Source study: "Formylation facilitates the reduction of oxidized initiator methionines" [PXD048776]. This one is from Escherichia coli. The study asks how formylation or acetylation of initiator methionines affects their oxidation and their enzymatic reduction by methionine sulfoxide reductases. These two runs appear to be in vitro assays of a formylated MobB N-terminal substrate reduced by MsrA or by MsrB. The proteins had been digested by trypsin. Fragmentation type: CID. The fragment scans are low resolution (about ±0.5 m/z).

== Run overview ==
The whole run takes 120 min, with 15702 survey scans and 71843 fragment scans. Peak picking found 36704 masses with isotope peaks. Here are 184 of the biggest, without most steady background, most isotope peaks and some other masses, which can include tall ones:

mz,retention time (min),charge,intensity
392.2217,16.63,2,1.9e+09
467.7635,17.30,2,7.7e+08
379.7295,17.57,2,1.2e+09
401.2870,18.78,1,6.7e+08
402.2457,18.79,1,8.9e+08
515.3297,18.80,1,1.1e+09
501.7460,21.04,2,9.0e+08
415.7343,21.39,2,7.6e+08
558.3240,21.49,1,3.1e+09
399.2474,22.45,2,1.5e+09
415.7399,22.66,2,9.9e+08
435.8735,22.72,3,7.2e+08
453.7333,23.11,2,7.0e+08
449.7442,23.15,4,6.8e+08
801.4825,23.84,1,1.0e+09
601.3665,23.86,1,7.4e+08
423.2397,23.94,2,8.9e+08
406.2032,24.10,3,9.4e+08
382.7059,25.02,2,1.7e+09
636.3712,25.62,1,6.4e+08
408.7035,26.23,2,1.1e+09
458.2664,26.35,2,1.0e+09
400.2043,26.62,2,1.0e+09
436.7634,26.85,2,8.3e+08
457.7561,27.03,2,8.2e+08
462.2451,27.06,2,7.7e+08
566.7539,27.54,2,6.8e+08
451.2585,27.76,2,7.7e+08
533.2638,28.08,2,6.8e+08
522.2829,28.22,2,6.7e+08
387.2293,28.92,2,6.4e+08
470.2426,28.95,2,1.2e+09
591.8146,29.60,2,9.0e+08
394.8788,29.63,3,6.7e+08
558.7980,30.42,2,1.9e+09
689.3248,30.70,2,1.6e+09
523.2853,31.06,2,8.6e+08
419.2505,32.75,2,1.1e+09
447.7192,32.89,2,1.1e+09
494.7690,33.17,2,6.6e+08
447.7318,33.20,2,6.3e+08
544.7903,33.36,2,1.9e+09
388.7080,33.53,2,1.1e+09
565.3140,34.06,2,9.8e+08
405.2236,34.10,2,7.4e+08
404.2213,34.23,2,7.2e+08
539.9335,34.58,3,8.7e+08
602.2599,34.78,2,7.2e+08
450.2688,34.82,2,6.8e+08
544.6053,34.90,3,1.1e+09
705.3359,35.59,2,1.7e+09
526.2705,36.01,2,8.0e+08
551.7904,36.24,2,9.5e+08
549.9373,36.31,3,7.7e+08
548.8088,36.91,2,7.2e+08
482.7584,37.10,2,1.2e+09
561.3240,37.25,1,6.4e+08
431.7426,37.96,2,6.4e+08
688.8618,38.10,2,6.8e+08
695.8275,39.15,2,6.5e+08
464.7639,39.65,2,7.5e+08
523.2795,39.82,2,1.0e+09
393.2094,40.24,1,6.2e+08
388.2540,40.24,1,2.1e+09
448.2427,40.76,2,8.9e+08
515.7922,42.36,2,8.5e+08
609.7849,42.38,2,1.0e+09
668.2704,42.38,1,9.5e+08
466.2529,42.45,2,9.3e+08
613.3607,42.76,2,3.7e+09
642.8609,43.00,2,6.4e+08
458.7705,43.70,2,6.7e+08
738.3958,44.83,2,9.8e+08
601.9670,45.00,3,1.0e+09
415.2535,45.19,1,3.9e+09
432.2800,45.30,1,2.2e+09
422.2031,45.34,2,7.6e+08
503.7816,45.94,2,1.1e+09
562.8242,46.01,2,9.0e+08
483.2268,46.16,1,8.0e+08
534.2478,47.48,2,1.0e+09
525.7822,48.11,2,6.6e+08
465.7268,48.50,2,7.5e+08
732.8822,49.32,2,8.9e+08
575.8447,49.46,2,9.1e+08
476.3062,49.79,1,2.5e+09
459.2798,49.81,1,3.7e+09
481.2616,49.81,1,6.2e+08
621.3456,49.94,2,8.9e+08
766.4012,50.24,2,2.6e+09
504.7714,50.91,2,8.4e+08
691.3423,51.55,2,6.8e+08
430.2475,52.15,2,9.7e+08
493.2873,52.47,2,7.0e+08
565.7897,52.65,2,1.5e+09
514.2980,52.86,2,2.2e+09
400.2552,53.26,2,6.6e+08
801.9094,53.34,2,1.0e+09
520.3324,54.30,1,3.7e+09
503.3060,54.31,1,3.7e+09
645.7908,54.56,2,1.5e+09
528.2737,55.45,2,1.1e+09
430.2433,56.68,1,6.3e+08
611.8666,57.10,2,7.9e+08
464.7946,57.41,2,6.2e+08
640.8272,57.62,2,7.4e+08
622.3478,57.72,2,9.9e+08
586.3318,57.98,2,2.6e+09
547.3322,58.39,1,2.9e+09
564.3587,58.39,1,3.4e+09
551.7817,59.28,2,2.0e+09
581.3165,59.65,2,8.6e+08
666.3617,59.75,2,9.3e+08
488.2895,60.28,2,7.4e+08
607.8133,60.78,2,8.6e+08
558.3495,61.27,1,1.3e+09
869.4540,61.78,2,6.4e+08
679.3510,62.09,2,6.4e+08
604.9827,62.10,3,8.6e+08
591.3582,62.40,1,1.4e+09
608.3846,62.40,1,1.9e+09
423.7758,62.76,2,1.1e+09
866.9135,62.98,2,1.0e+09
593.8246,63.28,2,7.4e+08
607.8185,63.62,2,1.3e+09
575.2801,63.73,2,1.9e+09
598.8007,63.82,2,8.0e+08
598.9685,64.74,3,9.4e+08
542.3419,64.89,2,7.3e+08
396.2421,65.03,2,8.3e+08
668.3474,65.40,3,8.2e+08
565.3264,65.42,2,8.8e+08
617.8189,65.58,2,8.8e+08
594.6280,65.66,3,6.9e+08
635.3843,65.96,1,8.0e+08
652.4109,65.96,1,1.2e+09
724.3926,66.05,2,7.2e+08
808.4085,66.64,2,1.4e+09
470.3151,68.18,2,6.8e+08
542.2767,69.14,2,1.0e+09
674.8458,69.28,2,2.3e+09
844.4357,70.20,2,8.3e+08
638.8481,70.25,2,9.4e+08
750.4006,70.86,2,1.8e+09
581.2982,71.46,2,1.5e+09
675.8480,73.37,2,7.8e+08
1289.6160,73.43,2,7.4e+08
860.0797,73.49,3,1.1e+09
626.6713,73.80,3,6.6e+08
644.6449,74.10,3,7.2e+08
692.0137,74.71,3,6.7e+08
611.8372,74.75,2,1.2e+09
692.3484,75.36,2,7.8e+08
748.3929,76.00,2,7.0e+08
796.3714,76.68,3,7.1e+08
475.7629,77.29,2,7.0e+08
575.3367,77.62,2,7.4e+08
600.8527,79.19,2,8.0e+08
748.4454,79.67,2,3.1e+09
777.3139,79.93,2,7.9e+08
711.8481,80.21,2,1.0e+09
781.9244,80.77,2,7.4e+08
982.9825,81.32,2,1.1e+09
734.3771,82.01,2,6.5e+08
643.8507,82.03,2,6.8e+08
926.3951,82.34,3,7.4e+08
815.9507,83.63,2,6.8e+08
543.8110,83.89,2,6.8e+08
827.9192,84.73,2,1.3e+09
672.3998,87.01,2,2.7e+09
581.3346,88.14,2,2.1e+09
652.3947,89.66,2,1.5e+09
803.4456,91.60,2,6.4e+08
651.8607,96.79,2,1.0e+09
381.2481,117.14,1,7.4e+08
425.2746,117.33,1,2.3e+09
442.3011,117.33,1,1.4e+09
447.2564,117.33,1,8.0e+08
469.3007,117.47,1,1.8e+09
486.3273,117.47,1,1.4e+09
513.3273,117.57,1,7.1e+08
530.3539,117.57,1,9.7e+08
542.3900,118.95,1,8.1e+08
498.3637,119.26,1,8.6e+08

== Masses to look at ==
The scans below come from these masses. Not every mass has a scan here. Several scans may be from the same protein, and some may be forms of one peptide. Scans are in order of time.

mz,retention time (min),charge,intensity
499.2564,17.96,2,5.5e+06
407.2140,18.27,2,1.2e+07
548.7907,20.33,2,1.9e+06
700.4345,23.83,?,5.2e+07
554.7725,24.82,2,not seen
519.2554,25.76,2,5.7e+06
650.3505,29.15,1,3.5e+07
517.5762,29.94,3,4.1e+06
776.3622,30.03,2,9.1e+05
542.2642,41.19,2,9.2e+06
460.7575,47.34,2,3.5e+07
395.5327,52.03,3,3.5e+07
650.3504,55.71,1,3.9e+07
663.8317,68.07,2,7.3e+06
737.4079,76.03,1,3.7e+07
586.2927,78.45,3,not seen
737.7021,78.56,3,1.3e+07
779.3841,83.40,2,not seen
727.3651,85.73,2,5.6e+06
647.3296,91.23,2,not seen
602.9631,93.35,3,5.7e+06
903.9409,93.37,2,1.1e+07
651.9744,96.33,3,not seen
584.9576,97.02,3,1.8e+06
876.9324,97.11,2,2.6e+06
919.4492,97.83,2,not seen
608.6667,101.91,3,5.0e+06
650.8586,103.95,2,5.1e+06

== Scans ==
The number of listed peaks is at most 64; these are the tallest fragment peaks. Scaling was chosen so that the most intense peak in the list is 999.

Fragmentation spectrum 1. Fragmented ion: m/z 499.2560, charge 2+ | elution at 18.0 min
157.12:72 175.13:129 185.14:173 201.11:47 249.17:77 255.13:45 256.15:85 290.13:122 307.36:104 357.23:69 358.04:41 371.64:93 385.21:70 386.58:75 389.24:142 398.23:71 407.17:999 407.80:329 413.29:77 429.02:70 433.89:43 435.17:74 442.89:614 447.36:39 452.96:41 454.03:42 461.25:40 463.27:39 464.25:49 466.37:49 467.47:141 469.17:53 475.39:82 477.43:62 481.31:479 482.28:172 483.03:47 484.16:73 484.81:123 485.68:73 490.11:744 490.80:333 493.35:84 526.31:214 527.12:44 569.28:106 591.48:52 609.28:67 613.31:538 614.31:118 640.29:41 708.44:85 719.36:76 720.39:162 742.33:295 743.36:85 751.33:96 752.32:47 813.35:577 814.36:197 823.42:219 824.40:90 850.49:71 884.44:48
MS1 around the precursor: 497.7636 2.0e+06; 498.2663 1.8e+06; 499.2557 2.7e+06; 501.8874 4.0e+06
Rank 1: LAAESHVDR
Estimated probability: 99%
Other candidates: none found
Annotated peaks:
* 175.13 = y1
* 185.14 = b2
* 256.15 = b3
* 290.13 = y2
* 307.36 = y5 2+
* 357.23 = a4
* 371.64 = y6 2+
* 385.21 = b4
* 389.24 = y3
* 407.17 = y7 2+
* 442.89 = y8 2+
* 490.11 = precursor-H2O 2+
* 526.31 = y4
* 527.12 = y4 iso1
* 609.28 = b6
* 613.31 = y5
* 614.31 = y5 iso1
* 708.44 = b7
* 742.33 = y6
* 743.36 = y6 iso1
* 813.35 = y7
* 814.36 = y7 iso1
* 823.42 = b8
* 824.40 = b8 iso1
* 884.44 = y8

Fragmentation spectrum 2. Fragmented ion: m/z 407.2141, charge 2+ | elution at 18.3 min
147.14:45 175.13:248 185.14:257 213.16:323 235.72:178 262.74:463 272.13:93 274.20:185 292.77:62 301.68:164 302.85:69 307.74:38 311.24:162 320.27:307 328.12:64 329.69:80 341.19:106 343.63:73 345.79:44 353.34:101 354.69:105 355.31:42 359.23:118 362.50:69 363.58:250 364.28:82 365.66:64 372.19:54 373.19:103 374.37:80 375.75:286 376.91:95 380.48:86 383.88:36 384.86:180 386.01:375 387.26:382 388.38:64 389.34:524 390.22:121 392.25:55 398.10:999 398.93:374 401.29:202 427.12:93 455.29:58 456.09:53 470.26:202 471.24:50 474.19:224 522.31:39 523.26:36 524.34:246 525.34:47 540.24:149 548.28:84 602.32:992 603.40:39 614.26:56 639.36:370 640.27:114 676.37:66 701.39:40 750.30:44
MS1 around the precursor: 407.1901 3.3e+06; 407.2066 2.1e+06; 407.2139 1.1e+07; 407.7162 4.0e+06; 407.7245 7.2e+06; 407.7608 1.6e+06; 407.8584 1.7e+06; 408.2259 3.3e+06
Rank 1: SSDHLVR
Estimated probability: 99%
Other candidates: none found
Annotated peaks:
* 147.14 = a2
* 175.13 = y1 or b2
* 262.74 = y4 2+
* 272.13 = b3-H2O
* 274.20 = y2
* 320.27 = y5 2+ or b6 2+
* 387.26 = y3
* 388.38 = y3 iso1
* 398.10 = precursor-H2O 2+
* 427.12 = b4
* 522.31 = b5-H2O
* 524.34 = y4
* 525.34 = y4 iso1
* 540.24 = b5
* 639.36 = y5
* 640.27 = y5 iso1

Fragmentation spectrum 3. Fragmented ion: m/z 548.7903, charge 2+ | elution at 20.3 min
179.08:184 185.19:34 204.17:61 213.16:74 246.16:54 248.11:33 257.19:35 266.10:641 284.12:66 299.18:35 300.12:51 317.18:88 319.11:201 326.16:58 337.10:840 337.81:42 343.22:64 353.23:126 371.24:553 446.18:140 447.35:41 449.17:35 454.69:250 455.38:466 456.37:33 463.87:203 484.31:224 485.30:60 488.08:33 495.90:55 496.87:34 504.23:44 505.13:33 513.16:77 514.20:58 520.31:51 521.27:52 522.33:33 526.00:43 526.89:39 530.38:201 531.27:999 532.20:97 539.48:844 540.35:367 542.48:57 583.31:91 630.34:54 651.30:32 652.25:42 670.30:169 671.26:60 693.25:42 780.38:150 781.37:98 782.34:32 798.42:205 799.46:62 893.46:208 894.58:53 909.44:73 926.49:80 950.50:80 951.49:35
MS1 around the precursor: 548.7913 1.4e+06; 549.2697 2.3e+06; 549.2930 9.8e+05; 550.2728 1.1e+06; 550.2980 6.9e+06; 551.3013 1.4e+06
Rank 1: GIQQSHELGK
Estimated probability: 99%
Other candidates: none found
Annotated peaks:
* 204.17 = y2
* 300.12 = y3-NH3
* 317.18 = y3
* 446.18 = y4
* 447.35 = y4 iso1
* 463.87 = y8 2+
* 520.31 = y9 2+
* 539.48 = precursor-H2O 2+
* 583.31 = y5
* 651.30 = b6
* 670.30 = y6
* 671.26 = y6 iso1
* 780.38 = b7
* 798.42 = y7
* 799.46 = y7 iso1
* 893.46 = b8
* 894.58 = b8 iso1
* 909.44 = y8-NH3
* 926.49 = y8
* 950.50 = b9
* 951.49 = b9 iso1

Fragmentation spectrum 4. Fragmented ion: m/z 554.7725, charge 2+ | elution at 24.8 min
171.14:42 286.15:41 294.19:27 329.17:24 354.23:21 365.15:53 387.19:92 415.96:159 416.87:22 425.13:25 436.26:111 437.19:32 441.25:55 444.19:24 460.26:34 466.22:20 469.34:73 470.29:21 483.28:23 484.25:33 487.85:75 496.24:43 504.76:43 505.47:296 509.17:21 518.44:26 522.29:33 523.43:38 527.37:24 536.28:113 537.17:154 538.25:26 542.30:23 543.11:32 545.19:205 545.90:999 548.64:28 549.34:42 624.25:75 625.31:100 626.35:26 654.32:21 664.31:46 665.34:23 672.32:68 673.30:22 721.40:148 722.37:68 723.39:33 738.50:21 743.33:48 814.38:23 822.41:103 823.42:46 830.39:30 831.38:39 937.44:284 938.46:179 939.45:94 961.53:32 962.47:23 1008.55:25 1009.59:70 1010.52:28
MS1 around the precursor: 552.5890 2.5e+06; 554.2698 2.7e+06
Rank 1: NGNTTAIDFR
Estimated probability: 98%
Other candidates: none found
Annotated peaks:
* 286.15 = b3
* 387.19 = b4
* 437.19 = y3
* 542.30 = b6-NH3
* 545.90 = precursor-H2O 2+
* 654.32 = b7-H2O
* 672.32 = b7
* 673.30 = b7 iso1
* 937.44 = y8
* 938.46 = y8 iso1

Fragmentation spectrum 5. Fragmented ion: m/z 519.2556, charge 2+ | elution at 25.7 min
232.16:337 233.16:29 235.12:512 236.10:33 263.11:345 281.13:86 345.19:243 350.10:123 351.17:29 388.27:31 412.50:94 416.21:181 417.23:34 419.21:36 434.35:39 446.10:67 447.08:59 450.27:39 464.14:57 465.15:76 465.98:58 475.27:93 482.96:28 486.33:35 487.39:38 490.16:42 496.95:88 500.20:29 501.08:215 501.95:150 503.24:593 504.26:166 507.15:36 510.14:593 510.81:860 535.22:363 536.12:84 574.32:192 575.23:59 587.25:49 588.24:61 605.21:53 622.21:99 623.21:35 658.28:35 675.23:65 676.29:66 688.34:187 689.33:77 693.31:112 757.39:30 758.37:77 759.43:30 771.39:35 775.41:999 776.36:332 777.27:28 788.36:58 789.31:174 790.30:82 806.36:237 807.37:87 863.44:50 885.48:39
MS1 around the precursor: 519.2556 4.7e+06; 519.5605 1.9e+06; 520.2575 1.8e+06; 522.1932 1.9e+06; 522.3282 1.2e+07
Rank 1: M[Dioxidation]VSNASALGR
Estimated probability: 85%
Other candidates: none of these - 15%
Annotated peaks:
* 232.16 = y2
* 235.12 = a2
* 263.11 = b2
* 345.19 = y3
* 350.10 = b3
* 351.17 = b3 iso1
* 416.21 = y4
* 417.23 = y4 iso1
* 446.10 = b4-H2O
* 464.14 = b4
* 486.33 = y5-NH3
* 503.24 = y5
* 504.26 = y5 iso1
* 510.14 = precursor-H2O 2+
* 535.22 = b5
* 536.12 = b5 iso1
* 574.32 = y6
* 575.23 = y6 iso1
* 605.21 = b6-NH3
* 622.21 = b6
* 623.21 = b6 iso1
* 675.23 = b7-H2O
* 676.29 = b7-NH3
* 688.34 = y7
* 689.33 = y7 iso1
* 693.31 = b7
* 757.39 = y8-H2O
* 758.37 = y8-NH3
* 759.43 = y8-NH3 iso1
* 775.41 = y8
* 776.36 = y8 iso1
* 788.36 = b8-H2O
* 789.31 = b8-NH3
* 790.30 = b8-NH3 iso1
* 806.36 = b8
* 807.37 = b8 iso1
* 863.44 = b9

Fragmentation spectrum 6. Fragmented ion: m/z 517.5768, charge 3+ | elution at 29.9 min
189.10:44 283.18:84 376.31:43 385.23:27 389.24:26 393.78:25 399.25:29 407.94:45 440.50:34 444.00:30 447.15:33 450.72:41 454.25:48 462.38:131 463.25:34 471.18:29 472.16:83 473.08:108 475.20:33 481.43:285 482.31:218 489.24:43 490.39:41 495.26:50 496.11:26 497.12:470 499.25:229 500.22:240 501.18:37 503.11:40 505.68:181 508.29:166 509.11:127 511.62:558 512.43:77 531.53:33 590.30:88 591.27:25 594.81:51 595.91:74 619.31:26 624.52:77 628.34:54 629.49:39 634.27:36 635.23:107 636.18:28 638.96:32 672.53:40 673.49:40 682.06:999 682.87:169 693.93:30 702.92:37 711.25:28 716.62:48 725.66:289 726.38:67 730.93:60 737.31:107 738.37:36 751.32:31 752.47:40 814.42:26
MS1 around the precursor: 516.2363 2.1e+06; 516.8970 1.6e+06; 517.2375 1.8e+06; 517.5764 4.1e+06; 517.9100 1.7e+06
Rank 1: TSDKPVWM[Oxidation]DQAEK
Estimated probability: 99%
Other candidates: none found
Annotated peaks:
* 189.10 = b2
* 462.38 = y7 2+
* 472.16 = b8-H2O 2+
* 475.20 = y4
* 481.43 = b8 2+
* 590.30 = y5
* 591.27 = y5 iso1
* 628.34 = b6
* 682.06 = y11 2+
* 725.66 = y12 2+
* 737.31 = y6
* 738.37 = y6 iso1
* 814.42 = b7

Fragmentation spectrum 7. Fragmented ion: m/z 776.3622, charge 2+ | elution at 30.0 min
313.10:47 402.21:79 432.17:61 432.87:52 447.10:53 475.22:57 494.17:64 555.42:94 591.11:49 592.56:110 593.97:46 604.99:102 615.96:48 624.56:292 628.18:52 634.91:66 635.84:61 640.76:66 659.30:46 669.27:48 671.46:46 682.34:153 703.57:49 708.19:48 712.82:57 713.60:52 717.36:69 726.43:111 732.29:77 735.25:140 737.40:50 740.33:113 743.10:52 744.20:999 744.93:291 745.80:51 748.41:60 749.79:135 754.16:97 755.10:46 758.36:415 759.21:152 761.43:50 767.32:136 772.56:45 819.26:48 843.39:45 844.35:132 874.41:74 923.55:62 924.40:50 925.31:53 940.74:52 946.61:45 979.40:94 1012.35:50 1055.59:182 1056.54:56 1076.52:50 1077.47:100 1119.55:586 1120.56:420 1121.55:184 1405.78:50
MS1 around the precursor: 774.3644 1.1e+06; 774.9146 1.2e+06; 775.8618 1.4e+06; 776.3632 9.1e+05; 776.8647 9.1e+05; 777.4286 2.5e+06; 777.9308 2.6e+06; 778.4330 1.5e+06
Rank 1: TSDKPVWM[Oxidation]DQAEK as its M+1 isotope
Estimated probability: 60%
Other candidates: none of these - 40%
Annotated peaks:
* 432.17 = b4
* 475.22 = y4
* 624.56 = y10 2+
* 628.18 = b6
* 737.40 = y6
* 923.55 = y7
* 1076.52 = b9
* 1119.55 = y9
* 1120.56 = y9 iso1

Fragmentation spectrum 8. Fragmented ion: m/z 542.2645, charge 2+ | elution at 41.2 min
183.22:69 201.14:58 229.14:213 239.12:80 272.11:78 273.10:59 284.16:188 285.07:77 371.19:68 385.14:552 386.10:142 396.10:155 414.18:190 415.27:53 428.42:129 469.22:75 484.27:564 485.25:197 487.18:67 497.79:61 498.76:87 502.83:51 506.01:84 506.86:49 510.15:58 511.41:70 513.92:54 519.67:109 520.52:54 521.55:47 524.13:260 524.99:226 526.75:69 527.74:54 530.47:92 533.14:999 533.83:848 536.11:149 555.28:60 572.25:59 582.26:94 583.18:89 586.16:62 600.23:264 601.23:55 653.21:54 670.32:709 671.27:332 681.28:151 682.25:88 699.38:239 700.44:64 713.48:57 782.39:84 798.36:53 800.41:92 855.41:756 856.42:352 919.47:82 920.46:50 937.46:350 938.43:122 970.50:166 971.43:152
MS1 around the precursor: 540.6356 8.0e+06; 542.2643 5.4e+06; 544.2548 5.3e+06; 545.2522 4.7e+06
Rank 1: IDGQWVTHQ
Estimated probability: 99%
Other candidates: none found
Annotated peaks:
* 201.14 = a2
* 229.14 = b2
* 284.16 = y2
* 385.14 = y3
* 386.10 = y3 iso1
* 414.18 = b4
* 415.27 = b4 iso1
* 428.42 = y7 2+
* 484.27 = y4
* 485.25 = y4 iso1
* 533.14 = precursor-H2O 2+
* 572.25 = a5
* 582.26 = b5-H2O
* 600.23 = b5
* 601.23 = b5 iso1
* 653.21 = y5-NH3
* 670.32 = y5
* 671.27 = y5 iso1
* 681.28 = b6-H2O
* 682.25 = b6-H2O iso1
* 699.38 = b6
* 700.44 = b6 iso1
* 782.39 = b7-H2O
* 798.36 = y6
* 800.41 = b7
* 855.41 = y7
* 856.42 = y7 iso1
* 919.47 = b8-H2O
* 937.46 = b8
* 938.43 = b8 iso1
* 970.50 = y8

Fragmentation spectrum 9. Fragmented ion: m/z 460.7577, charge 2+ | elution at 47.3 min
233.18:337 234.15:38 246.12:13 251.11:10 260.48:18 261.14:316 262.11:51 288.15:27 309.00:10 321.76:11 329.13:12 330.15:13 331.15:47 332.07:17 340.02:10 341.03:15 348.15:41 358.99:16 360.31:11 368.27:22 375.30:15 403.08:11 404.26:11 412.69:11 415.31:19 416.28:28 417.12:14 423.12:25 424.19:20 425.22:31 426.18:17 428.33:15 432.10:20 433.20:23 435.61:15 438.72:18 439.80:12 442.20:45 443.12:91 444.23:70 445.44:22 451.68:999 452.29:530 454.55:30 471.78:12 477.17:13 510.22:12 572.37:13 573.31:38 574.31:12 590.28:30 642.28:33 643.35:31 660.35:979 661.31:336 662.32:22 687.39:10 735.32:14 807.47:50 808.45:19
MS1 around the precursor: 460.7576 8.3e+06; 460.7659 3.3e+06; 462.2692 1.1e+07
Rank 1: IFSELPSK
Estimated probability: 50%
Other candidates: LFSELPSK - 50%
Mass alone cannot separate the I and L versions.
Annotated peaks for the first candidate:
* 233.18 = a2
* 234.15 = y2
* 261.14 = b2
* 331.15 = y3
* 348.15 = b3
* 451.68 = precursor-H2O 2+
* 573.31 = y5
* 574.31 = y5 iso1
* 590.28 = b5
* 642.28 = y6-H2O
* 660.35 = y6
* 661.31 = y6 iso1
* 807.47 = y7
* 808.45 = y7 iso1

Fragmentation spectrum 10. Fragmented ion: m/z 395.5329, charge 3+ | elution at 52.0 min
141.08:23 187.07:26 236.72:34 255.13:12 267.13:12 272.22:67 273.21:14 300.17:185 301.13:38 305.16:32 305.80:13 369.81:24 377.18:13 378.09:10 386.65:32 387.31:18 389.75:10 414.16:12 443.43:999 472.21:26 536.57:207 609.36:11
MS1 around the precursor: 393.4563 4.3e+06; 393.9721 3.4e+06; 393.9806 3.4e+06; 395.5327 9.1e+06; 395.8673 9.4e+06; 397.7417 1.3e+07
Rank 1: LWFEHPAER
Estimated probability: 99%
Other candidates: none found
Annotated peaks:
* 236.72 = y4 2+
* 272.22 = a2
* 300.17 = b2
* 305.16 = y5 2+
* 369.81 = y6 2+
* 443.43 = y7 2+
* 472.21 = y4
* 536.57 = y8 2+
* 609.36 = y5

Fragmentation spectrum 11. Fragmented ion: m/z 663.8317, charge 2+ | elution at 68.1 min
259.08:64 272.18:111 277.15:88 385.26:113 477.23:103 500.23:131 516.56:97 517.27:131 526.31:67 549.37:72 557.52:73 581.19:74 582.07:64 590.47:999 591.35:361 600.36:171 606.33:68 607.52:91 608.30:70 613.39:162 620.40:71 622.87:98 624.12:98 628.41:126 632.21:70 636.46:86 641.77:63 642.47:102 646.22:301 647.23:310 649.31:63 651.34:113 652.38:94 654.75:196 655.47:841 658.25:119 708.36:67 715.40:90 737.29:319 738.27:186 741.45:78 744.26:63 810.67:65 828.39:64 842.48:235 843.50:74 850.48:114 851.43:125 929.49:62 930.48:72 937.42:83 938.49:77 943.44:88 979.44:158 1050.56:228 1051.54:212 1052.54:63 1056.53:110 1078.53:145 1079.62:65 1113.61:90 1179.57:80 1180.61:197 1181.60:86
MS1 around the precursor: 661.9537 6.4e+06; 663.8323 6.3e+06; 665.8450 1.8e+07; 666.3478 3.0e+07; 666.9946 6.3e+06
Rank 1: HIEPLPYSLEE
Estimated probability: 99%
Other candidates: none found
Annotated peaks:
* 259.08 = y2-H2O
* 277.15 = y2
* 477.23 = y4 or b4
* 590.47 = b5 or b10 2+
* 654.75 = precursor-H2O 2+
* 737.29 = y6
* 738.27 = y6 iso1
* 850.48 = y7 or b7
* 929.49 = y8-H2O
* 937.42 = b8
* 1050.56 = b9
* 1179.57 = b10

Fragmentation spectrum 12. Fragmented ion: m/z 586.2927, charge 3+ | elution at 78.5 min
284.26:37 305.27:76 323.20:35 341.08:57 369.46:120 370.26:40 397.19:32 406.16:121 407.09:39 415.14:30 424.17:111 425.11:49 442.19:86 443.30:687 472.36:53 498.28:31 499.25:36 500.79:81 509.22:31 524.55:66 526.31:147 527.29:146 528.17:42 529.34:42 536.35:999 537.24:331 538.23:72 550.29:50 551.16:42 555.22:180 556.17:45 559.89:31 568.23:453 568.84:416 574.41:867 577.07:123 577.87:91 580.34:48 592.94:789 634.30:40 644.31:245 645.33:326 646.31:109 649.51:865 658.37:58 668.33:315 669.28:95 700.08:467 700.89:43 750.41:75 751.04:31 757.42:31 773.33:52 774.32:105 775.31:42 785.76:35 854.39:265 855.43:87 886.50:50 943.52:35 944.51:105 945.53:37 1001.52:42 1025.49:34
Relative to scan 10, this peptide measures about 572.28 Da heavier. Recurring here: that scan's y4, y7 2+ and y8 2+.
Rank 1: EGATTLLWFEHPAER
Estimated probability: 99%
Other candidates: none found
Annotated peaks:
* 442.19 = b5-H2O
* 443.30 = y7 2+
* 472.36 = y4
* 500.79 = y12 3+
* 536.35 = y8 2+
* 555.22 = b6-H2O
* 556.17 = b6-H2O iso1
* 592.94 = y9 2+
* 649.51 = y10 2+
* 700.08 = y11 2+
* 750.41 = y12 2+
* 854.39 = b8-H2O
* 855.43 = b8-H2O iso1
* 1001.52 = b9-H2O

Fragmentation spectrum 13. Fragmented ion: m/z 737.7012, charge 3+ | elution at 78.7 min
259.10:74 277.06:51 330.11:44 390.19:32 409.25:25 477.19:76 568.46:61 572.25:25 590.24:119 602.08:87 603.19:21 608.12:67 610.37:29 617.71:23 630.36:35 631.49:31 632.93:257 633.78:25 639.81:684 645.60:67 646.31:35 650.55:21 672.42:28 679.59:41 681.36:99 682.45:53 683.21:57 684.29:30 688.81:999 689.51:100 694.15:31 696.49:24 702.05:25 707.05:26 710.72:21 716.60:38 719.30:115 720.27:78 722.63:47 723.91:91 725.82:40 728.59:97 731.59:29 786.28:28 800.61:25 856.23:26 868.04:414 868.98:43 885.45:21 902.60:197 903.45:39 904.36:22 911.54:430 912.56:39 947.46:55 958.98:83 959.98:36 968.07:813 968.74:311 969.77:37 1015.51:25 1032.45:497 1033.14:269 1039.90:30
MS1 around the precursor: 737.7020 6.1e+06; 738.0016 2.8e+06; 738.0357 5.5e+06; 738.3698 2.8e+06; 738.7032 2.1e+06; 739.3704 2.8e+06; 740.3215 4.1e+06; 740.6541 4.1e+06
Rank 1: VRDDANTLHIEPLPYSLEE
Estimated probability: 99%
Other candidates: none found
Annotated peaks:
* 259.10 = y2-H2O
* 277.06 = y2
* 390.19 = y3
* 477.19 = y4
* 568.46 = b10 2+
* 602.08 = b16-H2O 3+
* 632.93 = b11 2+
* 681.36 = b12 2+
* 688.81 = b18 3+
* 719.30 = y6-H2O
* 868.04 = b15 2+
* 885.45 = b8
* 902.60 = b16-H2O 2+
* 911.54 = b16 2+
* 947.46 = y8
* 958.98 = b17-H2O 2+
* 968.07 = b17 2+
* 1032.45 = b18 2+

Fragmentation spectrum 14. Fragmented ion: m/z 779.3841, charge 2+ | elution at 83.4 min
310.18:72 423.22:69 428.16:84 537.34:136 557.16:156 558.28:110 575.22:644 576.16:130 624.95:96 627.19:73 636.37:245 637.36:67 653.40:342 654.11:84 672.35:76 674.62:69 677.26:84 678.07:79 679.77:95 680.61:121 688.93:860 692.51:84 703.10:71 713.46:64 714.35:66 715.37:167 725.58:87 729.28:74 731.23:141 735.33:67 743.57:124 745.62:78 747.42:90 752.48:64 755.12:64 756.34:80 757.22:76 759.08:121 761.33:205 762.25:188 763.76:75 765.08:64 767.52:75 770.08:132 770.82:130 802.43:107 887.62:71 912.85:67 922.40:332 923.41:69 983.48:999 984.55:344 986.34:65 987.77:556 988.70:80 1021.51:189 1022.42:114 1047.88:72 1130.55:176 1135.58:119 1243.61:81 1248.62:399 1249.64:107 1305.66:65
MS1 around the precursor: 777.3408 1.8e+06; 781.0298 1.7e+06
Rank 1: NTVLM[Oxidation]PSYVNIGAY
Estimated probability: 99%
Other candidates: none found
Annotated peaks:
* 310.18 = y3
* 423.22 = y4
* 428.16 = b4
* 537.34 = y5
* 575.22 = b5
* 576.16 = b5 iso1
* 636.37 = y6
* 637.36 = y6 iso1
* 672.35 = b6
* 922.40 = b8
* 923.41 = b8 iso1
* 983.48 = y9
* 984.55 = y9 iso1
* 1021.51 = b9
* 1022.42 = b9 iso1
* 1130.55 = y10
* 1135.58 = b10
* 1243.61 = y11
* 1248.62 = b11
* 1249.64 = b11 iso1
* 1305.66 = b12

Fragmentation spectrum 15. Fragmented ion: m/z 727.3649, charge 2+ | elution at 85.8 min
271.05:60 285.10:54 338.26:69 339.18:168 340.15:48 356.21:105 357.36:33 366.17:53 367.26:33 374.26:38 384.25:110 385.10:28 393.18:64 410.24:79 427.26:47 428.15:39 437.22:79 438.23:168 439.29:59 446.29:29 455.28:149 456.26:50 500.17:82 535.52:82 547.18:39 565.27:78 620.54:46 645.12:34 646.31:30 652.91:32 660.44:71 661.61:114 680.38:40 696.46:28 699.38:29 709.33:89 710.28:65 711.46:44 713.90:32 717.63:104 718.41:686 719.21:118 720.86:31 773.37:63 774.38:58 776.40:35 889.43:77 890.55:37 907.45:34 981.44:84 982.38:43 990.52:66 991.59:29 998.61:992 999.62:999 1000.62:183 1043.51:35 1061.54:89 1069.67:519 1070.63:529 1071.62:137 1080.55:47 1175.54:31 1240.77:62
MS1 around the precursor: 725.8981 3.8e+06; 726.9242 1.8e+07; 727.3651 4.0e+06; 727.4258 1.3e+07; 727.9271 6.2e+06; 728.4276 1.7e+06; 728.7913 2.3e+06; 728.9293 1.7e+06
Rank 1: FLIVTDEATANM[Oxidation]L
Estimated probability: 75%
Other candidates: none of these - 25%
Annotated peaks:
* 356.21 = b3-H2O
* 357.36 = b3-H2O iso1
* 374.26 = b3
* 393.18 = y3
* 446.29 = y4-H2O
* 455.28 = b4-H2O
* 456.26 = b4-H2O iso1
* 547.18 = y5-H2O
* 565.27 = y5
* 718.41 = precursor-H2O 2+
* 889.43 = b8
* 890.55 = b8 iso1
* 981.44 = y9
* 982.38 = y9 iso1
* 990.52 = b9
* 991.59 = b9 iso1
* 1043.51 = b10-H2O
* 1061.54 = b10
* 1080.55 = y10

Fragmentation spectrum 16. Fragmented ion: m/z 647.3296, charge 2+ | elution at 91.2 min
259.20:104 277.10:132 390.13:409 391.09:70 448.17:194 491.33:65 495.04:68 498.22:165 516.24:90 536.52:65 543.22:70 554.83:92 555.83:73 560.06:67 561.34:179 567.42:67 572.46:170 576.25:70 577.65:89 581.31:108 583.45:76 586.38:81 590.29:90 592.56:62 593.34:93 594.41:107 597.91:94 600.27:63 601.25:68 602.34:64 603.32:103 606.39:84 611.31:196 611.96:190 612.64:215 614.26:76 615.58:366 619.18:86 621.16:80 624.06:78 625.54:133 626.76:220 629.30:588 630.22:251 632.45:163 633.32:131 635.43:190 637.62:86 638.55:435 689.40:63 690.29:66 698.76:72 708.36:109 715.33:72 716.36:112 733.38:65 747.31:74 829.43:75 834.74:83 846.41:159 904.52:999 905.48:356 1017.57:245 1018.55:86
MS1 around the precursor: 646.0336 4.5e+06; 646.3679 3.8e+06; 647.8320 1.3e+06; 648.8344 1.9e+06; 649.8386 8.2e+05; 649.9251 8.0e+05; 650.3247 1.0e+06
Rank 1: unidentified

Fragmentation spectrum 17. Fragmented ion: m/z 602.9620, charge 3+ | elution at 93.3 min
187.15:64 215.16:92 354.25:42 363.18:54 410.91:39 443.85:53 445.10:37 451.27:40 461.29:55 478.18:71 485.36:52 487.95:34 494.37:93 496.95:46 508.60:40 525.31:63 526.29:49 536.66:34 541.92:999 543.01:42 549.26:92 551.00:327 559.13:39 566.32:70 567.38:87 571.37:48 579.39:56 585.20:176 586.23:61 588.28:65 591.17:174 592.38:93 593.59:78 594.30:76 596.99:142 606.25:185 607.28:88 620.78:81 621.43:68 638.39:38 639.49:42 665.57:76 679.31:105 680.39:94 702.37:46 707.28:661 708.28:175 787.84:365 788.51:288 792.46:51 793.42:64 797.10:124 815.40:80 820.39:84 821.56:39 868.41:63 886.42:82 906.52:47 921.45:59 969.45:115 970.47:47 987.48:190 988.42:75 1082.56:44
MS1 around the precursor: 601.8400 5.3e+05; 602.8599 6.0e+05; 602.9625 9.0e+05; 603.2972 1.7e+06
Rank 1: TLDDWALATITGADSEK
Estimated probability: 99%
Other candidates: none found
Annotated peaks:
* 187.15 = a2
* 215.16 = b2
* 354.25 = y7 2+
* 363.18 = y3
* 410.91 = y8 2+
* 443.85 = b8 2+
* 445.10 = b4
* 478.18 = y4
* 494.37 = b9 2+
* 496.95 = y10 2+
* 541.92 = b10-H2O 2+
* 549.26 = y5
* 551.00 = b10 2+
* 588.28 = y6-H2O
* 596.99 = precursor-H2O 3+
* 606.25 = y6
* 607.28 = y6 iso1
* 620.78 = b12-H2O 2+
* 702.37 = b6
* 707.28 = y7
* 708.28 = y7 iso1
* 787.84 = y15-H2O 2+
* 797.10 = y15 2+
* 815.40 = b7
* 820.39 = y8
* 821.56 = y8 iso1
* 868.41 = b8-H2O
* 886.42 = b8
* 921.45 = y9
* 969.45 = b9-H2O
* 970.47 = b9-H2O iso1
* 987.48 = b9
* 988.42 = b9 iso1
* 1082.56 = b10-H2O

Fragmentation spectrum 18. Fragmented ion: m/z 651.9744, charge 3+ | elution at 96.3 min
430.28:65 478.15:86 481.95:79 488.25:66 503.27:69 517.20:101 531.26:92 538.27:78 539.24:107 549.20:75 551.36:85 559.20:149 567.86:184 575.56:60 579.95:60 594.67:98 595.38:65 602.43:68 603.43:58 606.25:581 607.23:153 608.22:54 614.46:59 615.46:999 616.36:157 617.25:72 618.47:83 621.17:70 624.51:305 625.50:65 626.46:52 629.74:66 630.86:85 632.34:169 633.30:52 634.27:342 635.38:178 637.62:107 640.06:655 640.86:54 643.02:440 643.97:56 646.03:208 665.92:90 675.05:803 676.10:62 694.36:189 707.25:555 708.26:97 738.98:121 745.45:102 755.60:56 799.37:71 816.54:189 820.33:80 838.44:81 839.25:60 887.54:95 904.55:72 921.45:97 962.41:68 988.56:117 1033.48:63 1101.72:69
Compared with scan 17, the neutral mass is about 147.04 Da heavier. Recurring here: that scan's y4, y5, y6, y7, y8 and y9. Moved by the same mass, divided by the ion's charge: scan 17's b7 to 962.41 (b8 here), b8 to 1033.48 (b9 here), b8 2+ to 517.20 (b9 2+ here), b9 2+ to 567.86 (b10 2+ here), b10 2+ to 624.51 (b11 2+ here).
Rank 1: M[Oxidation]TLDDWALATITGADSEK
Estimated probability: 90%
Other candidates: none found
Annotated peaks:
* 478.15 = y4
* 517.20 = b9 2+
* 531.26 = y5-H2O
* 549.20 = y5
* 567.86 = b10 2+
* 606.25 = y6
* 607.23 = y6 iso1
* 615.46 = b11-H2O 2+
* 624.51 = b11 2+
* 646.03 = precursor-H2O 3+
* 665.92 = b12-H2O 2+
* 675.05 = b12 2+
* 694.36 = b13-H2O 2+
* 707.25 = y7
* 708.26 = y7 iso1
* 738.98 = b14 2+
* 820.33 = y8
* 921.45 = y9
* 962.41 = b8
* 1033.48 = b9

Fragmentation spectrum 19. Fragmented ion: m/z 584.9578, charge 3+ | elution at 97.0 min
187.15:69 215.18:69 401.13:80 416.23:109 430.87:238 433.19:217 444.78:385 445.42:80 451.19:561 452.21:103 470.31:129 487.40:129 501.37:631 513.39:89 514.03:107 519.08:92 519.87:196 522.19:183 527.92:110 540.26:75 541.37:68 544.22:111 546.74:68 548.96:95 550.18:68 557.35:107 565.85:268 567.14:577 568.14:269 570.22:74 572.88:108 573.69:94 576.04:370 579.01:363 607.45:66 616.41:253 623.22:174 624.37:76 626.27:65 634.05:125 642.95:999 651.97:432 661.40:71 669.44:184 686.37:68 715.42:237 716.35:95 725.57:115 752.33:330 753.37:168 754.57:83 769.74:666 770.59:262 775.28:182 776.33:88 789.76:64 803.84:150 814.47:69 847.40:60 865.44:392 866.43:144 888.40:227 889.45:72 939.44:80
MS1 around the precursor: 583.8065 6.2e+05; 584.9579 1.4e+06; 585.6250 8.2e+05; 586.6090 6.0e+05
Rank 1: M[Dioxidation]QQLQNIIETAFER
Estimated probability: 85%
Other candidates: none of these - 15%
Annotated peaks:
* 433.19 = y7 2+ or y3-H2O
* 444.78 = b7 2+
* 451.19 = y3
* 452.21 = y3 iso1
* 501.37 = b8 2+
* 522.19 = y4
* 546.74 = y9 2+
* 565.85 = b9 2+
* 579.01 = precursor-H2O 3+
* 607.45 = b10-H2O 2+
* 616.41 = b10 2+
* 623.22 = y5
* 624.37 = y5 iso1
* 642.95 = b11-H2O 2+
* 651.97 = b11 2+
* 661.40 = b5
* 725.57 = b12 2+
* 752.33 = y6
* 753.37 = y6 iso1
* 775.28 = b6
* 776.33 = b6 iso1
* 789.76 = b13 2+
* 847.40 = y7-H2O
* 865.44 = y7
* 866.43 = y7 iso1
* 888.40 = b7
* 889.45 = b7 iso1

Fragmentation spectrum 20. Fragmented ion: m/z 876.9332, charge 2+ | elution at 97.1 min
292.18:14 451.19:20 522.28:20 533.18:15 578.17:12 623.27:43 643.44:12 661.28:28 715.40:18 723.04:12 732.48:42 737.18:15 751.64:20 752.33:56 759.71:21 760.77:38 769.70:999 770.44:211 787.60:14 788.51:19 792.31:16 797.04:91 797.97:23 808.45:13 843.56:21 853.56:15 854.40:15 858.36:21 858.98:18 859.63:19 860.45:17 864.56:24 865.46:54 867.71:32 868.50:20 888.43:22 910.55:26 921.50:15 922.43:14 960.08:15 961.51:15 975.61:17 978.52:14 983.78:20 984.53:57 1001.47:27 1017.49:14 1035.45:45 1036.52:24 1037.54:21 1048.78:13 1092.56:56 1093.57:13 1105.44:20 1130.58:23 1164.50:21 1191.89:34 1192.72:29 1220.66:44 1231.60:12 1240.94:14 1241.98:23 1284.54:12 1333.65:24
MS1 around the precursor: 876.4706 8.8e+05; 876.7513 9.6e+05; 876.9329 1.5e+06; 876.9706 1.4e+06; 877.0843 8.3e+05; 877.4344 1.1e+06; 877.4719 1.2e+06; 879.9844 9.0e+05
Same neutral mass as scan 19, at another charge and at about the same time. Recurring here: that scan's b5, b7, y3, y4, y5, y6 and y7.
Rank 1: M[Dioxidation]QQLQNIIETAFER
Estimated probability: 90%
Other candidates: none found
Annotated peaks:
* 451.19 = y3
* 522.28 = y4
* 623.27 = y5
* 661.28 = b5
* 752.33 = y6
* 865.46 = y7
* 888.43 = b7
* 984.53 = b8-NH3
* 1001.47 = b8
* 1092.56 = y9
* 1093.57 = y9 iso1
* 1130.58 = b9
* 1220.66 = y10
* 1231.60 = b10
* 1333.65 = y11

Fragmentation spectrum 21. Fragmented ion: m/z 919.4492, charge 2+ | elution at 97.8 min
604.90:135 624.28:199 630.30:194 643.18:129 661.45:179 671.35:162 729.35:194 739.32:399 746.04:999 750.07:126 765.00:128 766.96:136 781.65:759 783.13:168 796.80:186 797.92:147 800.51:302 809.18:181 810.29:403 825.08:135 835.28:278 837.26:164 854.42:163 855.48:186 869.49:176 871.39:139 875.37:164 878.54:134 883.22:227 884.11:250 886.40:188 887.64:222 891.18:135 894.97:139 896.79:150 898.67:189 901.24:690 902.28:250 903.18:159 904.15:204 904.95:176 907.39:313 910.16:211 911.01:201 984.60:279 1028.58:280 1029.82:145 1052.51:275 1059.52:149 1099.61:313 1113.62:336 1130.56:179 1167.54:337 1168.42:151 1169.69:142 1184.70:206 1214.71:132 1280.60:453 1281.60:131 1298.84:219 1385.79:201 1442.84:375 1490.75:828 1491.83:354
Rank 1: M[Dioxidation]IAPILDEIADEYQGK
Estimated probability: 85%
Other candidates: none of these - 15%
Annotated peaks:
* 624.28 = y5
* 671.35 = b6
* 739.32 = y6
* 746.04 = y13 2+
* 781.65 = y14 2+
* 810.29 = y7
* 1028.58 = b9
* 1052.51 = y9
* 1099.61 = b10
* 1167.54 = y10
* 1168.42 = y10 iso1
* 1214.71 = b11
* 1280.60 = y11
* 1281.60 = y11 iso1
* 1490.75 = y13
* 1491.83 = y13 iso1

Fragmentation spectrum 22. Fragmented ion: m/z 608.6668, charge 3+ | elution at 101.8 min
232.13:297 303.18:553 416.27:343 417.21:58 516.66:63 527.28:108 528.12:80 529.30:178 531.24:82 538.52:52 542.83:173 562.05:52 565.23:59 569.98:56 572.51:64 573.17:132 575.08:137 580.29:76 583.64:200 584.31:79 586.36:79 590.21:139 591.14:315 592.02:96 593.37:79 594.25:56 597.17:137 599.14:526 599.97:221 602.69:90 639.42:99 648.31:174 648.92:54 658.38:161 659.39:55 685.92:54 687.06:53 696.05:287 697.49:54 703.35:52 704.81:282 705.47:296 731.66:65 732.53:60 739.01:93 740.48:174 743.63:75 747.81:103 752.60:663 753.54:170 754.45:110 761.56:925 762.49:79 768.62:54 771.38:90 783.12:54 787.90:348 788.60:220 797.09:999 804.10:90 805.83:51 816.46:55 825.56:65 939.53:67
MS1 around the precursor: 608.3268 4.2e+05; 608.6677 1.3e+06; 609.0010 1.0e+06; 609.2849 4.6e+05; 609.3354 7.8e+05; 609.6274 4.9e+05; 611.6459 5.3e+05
Rank 1: LAHTTSVDEVLELLAGR
Estimated probability: 90%
Other candidates: none found
Annotated peaks:
* 232.13 = y2
* 303.18 = y3
* 416.27 = y4
* 417.21 = y4 iso1
* 527.28 = b10 2+
* 529.30 = y5
* 593.37 = b6-H2O
* 602.69 = precursor-H2O 3+
* 639.42 = b12-H2O 2+
* 648.31 = b12 2+
* 658.38 = y6
* 659.39 = y6 iso1
* 696.05 = b13-H2O 2+
* 704.81 = b13 2+
* 761.56 = b14 2+
* 771.38 = y7
* 787.90 = b15-H2O 2+
* 797.09 = b15 2+
* 816.46 = b16-H2O 2+

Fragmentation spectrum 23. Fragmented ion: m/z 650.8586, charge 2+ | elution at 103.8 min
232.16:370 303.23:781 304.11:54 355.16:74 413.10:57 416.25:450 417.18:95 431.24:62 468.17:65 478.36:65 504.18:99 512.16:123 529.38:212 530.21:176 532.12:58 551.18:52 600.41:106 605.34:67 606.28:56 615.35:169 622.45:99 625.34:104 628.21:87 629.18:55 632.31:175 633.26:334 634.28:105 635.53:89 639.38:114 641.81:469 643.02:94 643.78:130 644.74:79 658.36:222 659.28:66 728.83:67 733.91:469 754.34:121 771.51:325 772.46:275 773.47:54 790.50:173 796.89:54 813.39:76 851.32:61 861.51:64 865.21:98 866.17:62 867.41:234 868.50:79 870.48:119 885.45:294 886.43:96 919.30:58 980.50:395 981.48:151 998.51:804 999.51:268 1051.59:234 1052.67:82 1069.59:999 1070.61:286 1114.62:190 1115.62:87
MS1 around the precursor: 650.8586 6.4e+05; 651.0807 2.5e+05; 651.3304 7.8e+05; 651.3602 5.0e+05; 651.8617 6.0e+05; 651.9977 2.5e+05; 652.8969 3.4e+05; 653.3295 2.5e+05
Against scan 22, this peptide measures about 523.28 Da lighter. Recurring here: scan 22's y2, y3, y4, y5, y6 and y7.
Rank 1: SVDEVLELLAGR
Estimated probability: 99%
Other candidates: none found
Annotated peaks:
* 232.16 = y2
* 303.23 = y3
* 413.10 = b4-H2O
* 416.25 = y4
* 417.18 = y4 iso1
* 431.24 = b4
* 512.16 = b5-H2O
* 529.38 = y5
* 530.21 = b5
* 615.35 = a6
* 625.34 = b6-H2O
* 641.81 = precursor-H2O 2+
* 658.36 = y6
* 659.28 = y6 iso1
* 754.34 = b7-H2O
* 771.51 = y7
* 867.41 = b8-H2O
* 868.50 = b8-H2O iso1
* 870.48 = y8
* 885.45 = b8
* 886.43 = b8 iso1
* 980.50 = b9-H2O
* 981.48 = b9-H2O iso1
* 998.51 = b9
* 1051.59 = b10-H2O
* 1052.67 = b10-H2O iso1
* 1069.59 = b10
* 1070.61 = b10 iso1
* 1114.62 = y10
* 1115.62 = y10 iso1

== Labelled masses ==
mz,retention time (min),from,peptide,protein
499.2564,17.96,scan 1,LAAESHVDR,rfbB (or a close relative)
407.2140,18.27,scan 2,SSDHLVR,rfbB (or a close relative)
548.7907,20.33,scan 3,GIQQSHELGK,mtlA
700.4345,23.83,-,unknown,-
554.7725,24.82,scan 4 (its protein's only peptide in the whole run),NGNTTAIDFR,ggt (rests on one peptide)
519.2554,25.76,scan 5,M[Dioxidation]VSNASALGR,sdhD
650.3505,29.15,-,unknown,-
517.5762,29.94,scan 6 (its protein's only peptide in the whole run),TSDKPVWM[Oxidation]DQAEK,ybfA (rests on one peptide)
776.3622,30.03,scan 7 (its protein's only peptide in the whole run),TSDKPVWM[Oxidation]DQAEK as its M+1 isotope (uncertain),"ybfA, if the peptide is right (rests on one peptide)"
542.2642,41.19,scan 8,IDGQWVTHQ,dapD
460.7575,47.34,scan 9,IFSELPSK (I or L uncertain),ygfZ
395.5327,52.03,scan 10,LWFEHPAER,ygfZ
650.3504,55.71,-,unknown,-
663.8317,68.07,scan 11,HIEPLPYSLEE,ygfZ
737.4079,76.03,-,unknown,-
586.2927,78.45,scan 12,EGATTLLWFEHPAER,ygfZ
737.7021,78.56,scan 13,VRDDANTLHIEPLPYSLEE,ygfZ
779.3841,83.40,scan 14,NTVLM[Oxidation]PSYVNIGAY,dapD
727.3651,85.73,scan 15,FLIVTDEATANM[Oxidation]L (uncertain),"ygfZ, if the peptide is right"
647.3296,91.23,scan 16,unknown,-
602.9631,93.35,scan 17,TLDDWALATITGADSEK,ygfZ
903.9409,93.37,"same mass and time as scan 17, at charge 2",TLDDWALATITGADSEK,ygfZ
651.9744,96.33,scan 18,M[Oxidation]TLDDWALATITGADSEK,ygfZ
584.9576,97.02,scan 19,M[Dioxidation]QQLQNIIETAFER,dapD
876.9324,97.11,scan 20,M[Dioxidation]QQLQNIIETAFER,dapD
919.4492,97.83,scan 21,M[Dioxidation]IAPILDEIADEYQGK,trxA
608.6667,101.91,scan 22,LAHTTSVDEVLELLAGR,mtlA
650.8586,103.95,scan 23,SVDEVLELLAGR,mtlA

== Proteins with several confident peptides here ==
- Scans 1 and 2: 2 peptides of dTDP-glucose 4,6-dehydratase 1 (rfbB, P37759). These scans cover residues 80-88 and 173-179 of its 361 residues. Each could also come from a close relative.
- Scans 3, 22 and 23: 3 peptides of PTS system mannitol-specific EIICBA component (mtlA, P00550). These scans cover residues 202-211 and 620-636 of its 637 residues.
- Scans 8, 14, 19 and 20: 3 peptides of 2,3,4,5-tetrahydropyridine-2,6-dicarboxylate N-succinyltransferase (dapD, P0A9D8). These scans cover residues 1-14, 49-57 and 120-133 of its 274 residues.
- Scans 9, 10, 11, 12, 13, 17 and 18: 7 peptides of tRNA-modifying protein YgfZ (ygfZ, P0ADE8). These scans cover residues 22-39, 132-139, 146-160 and 308-326 of its 326 residues. Scan 15 may belong here too.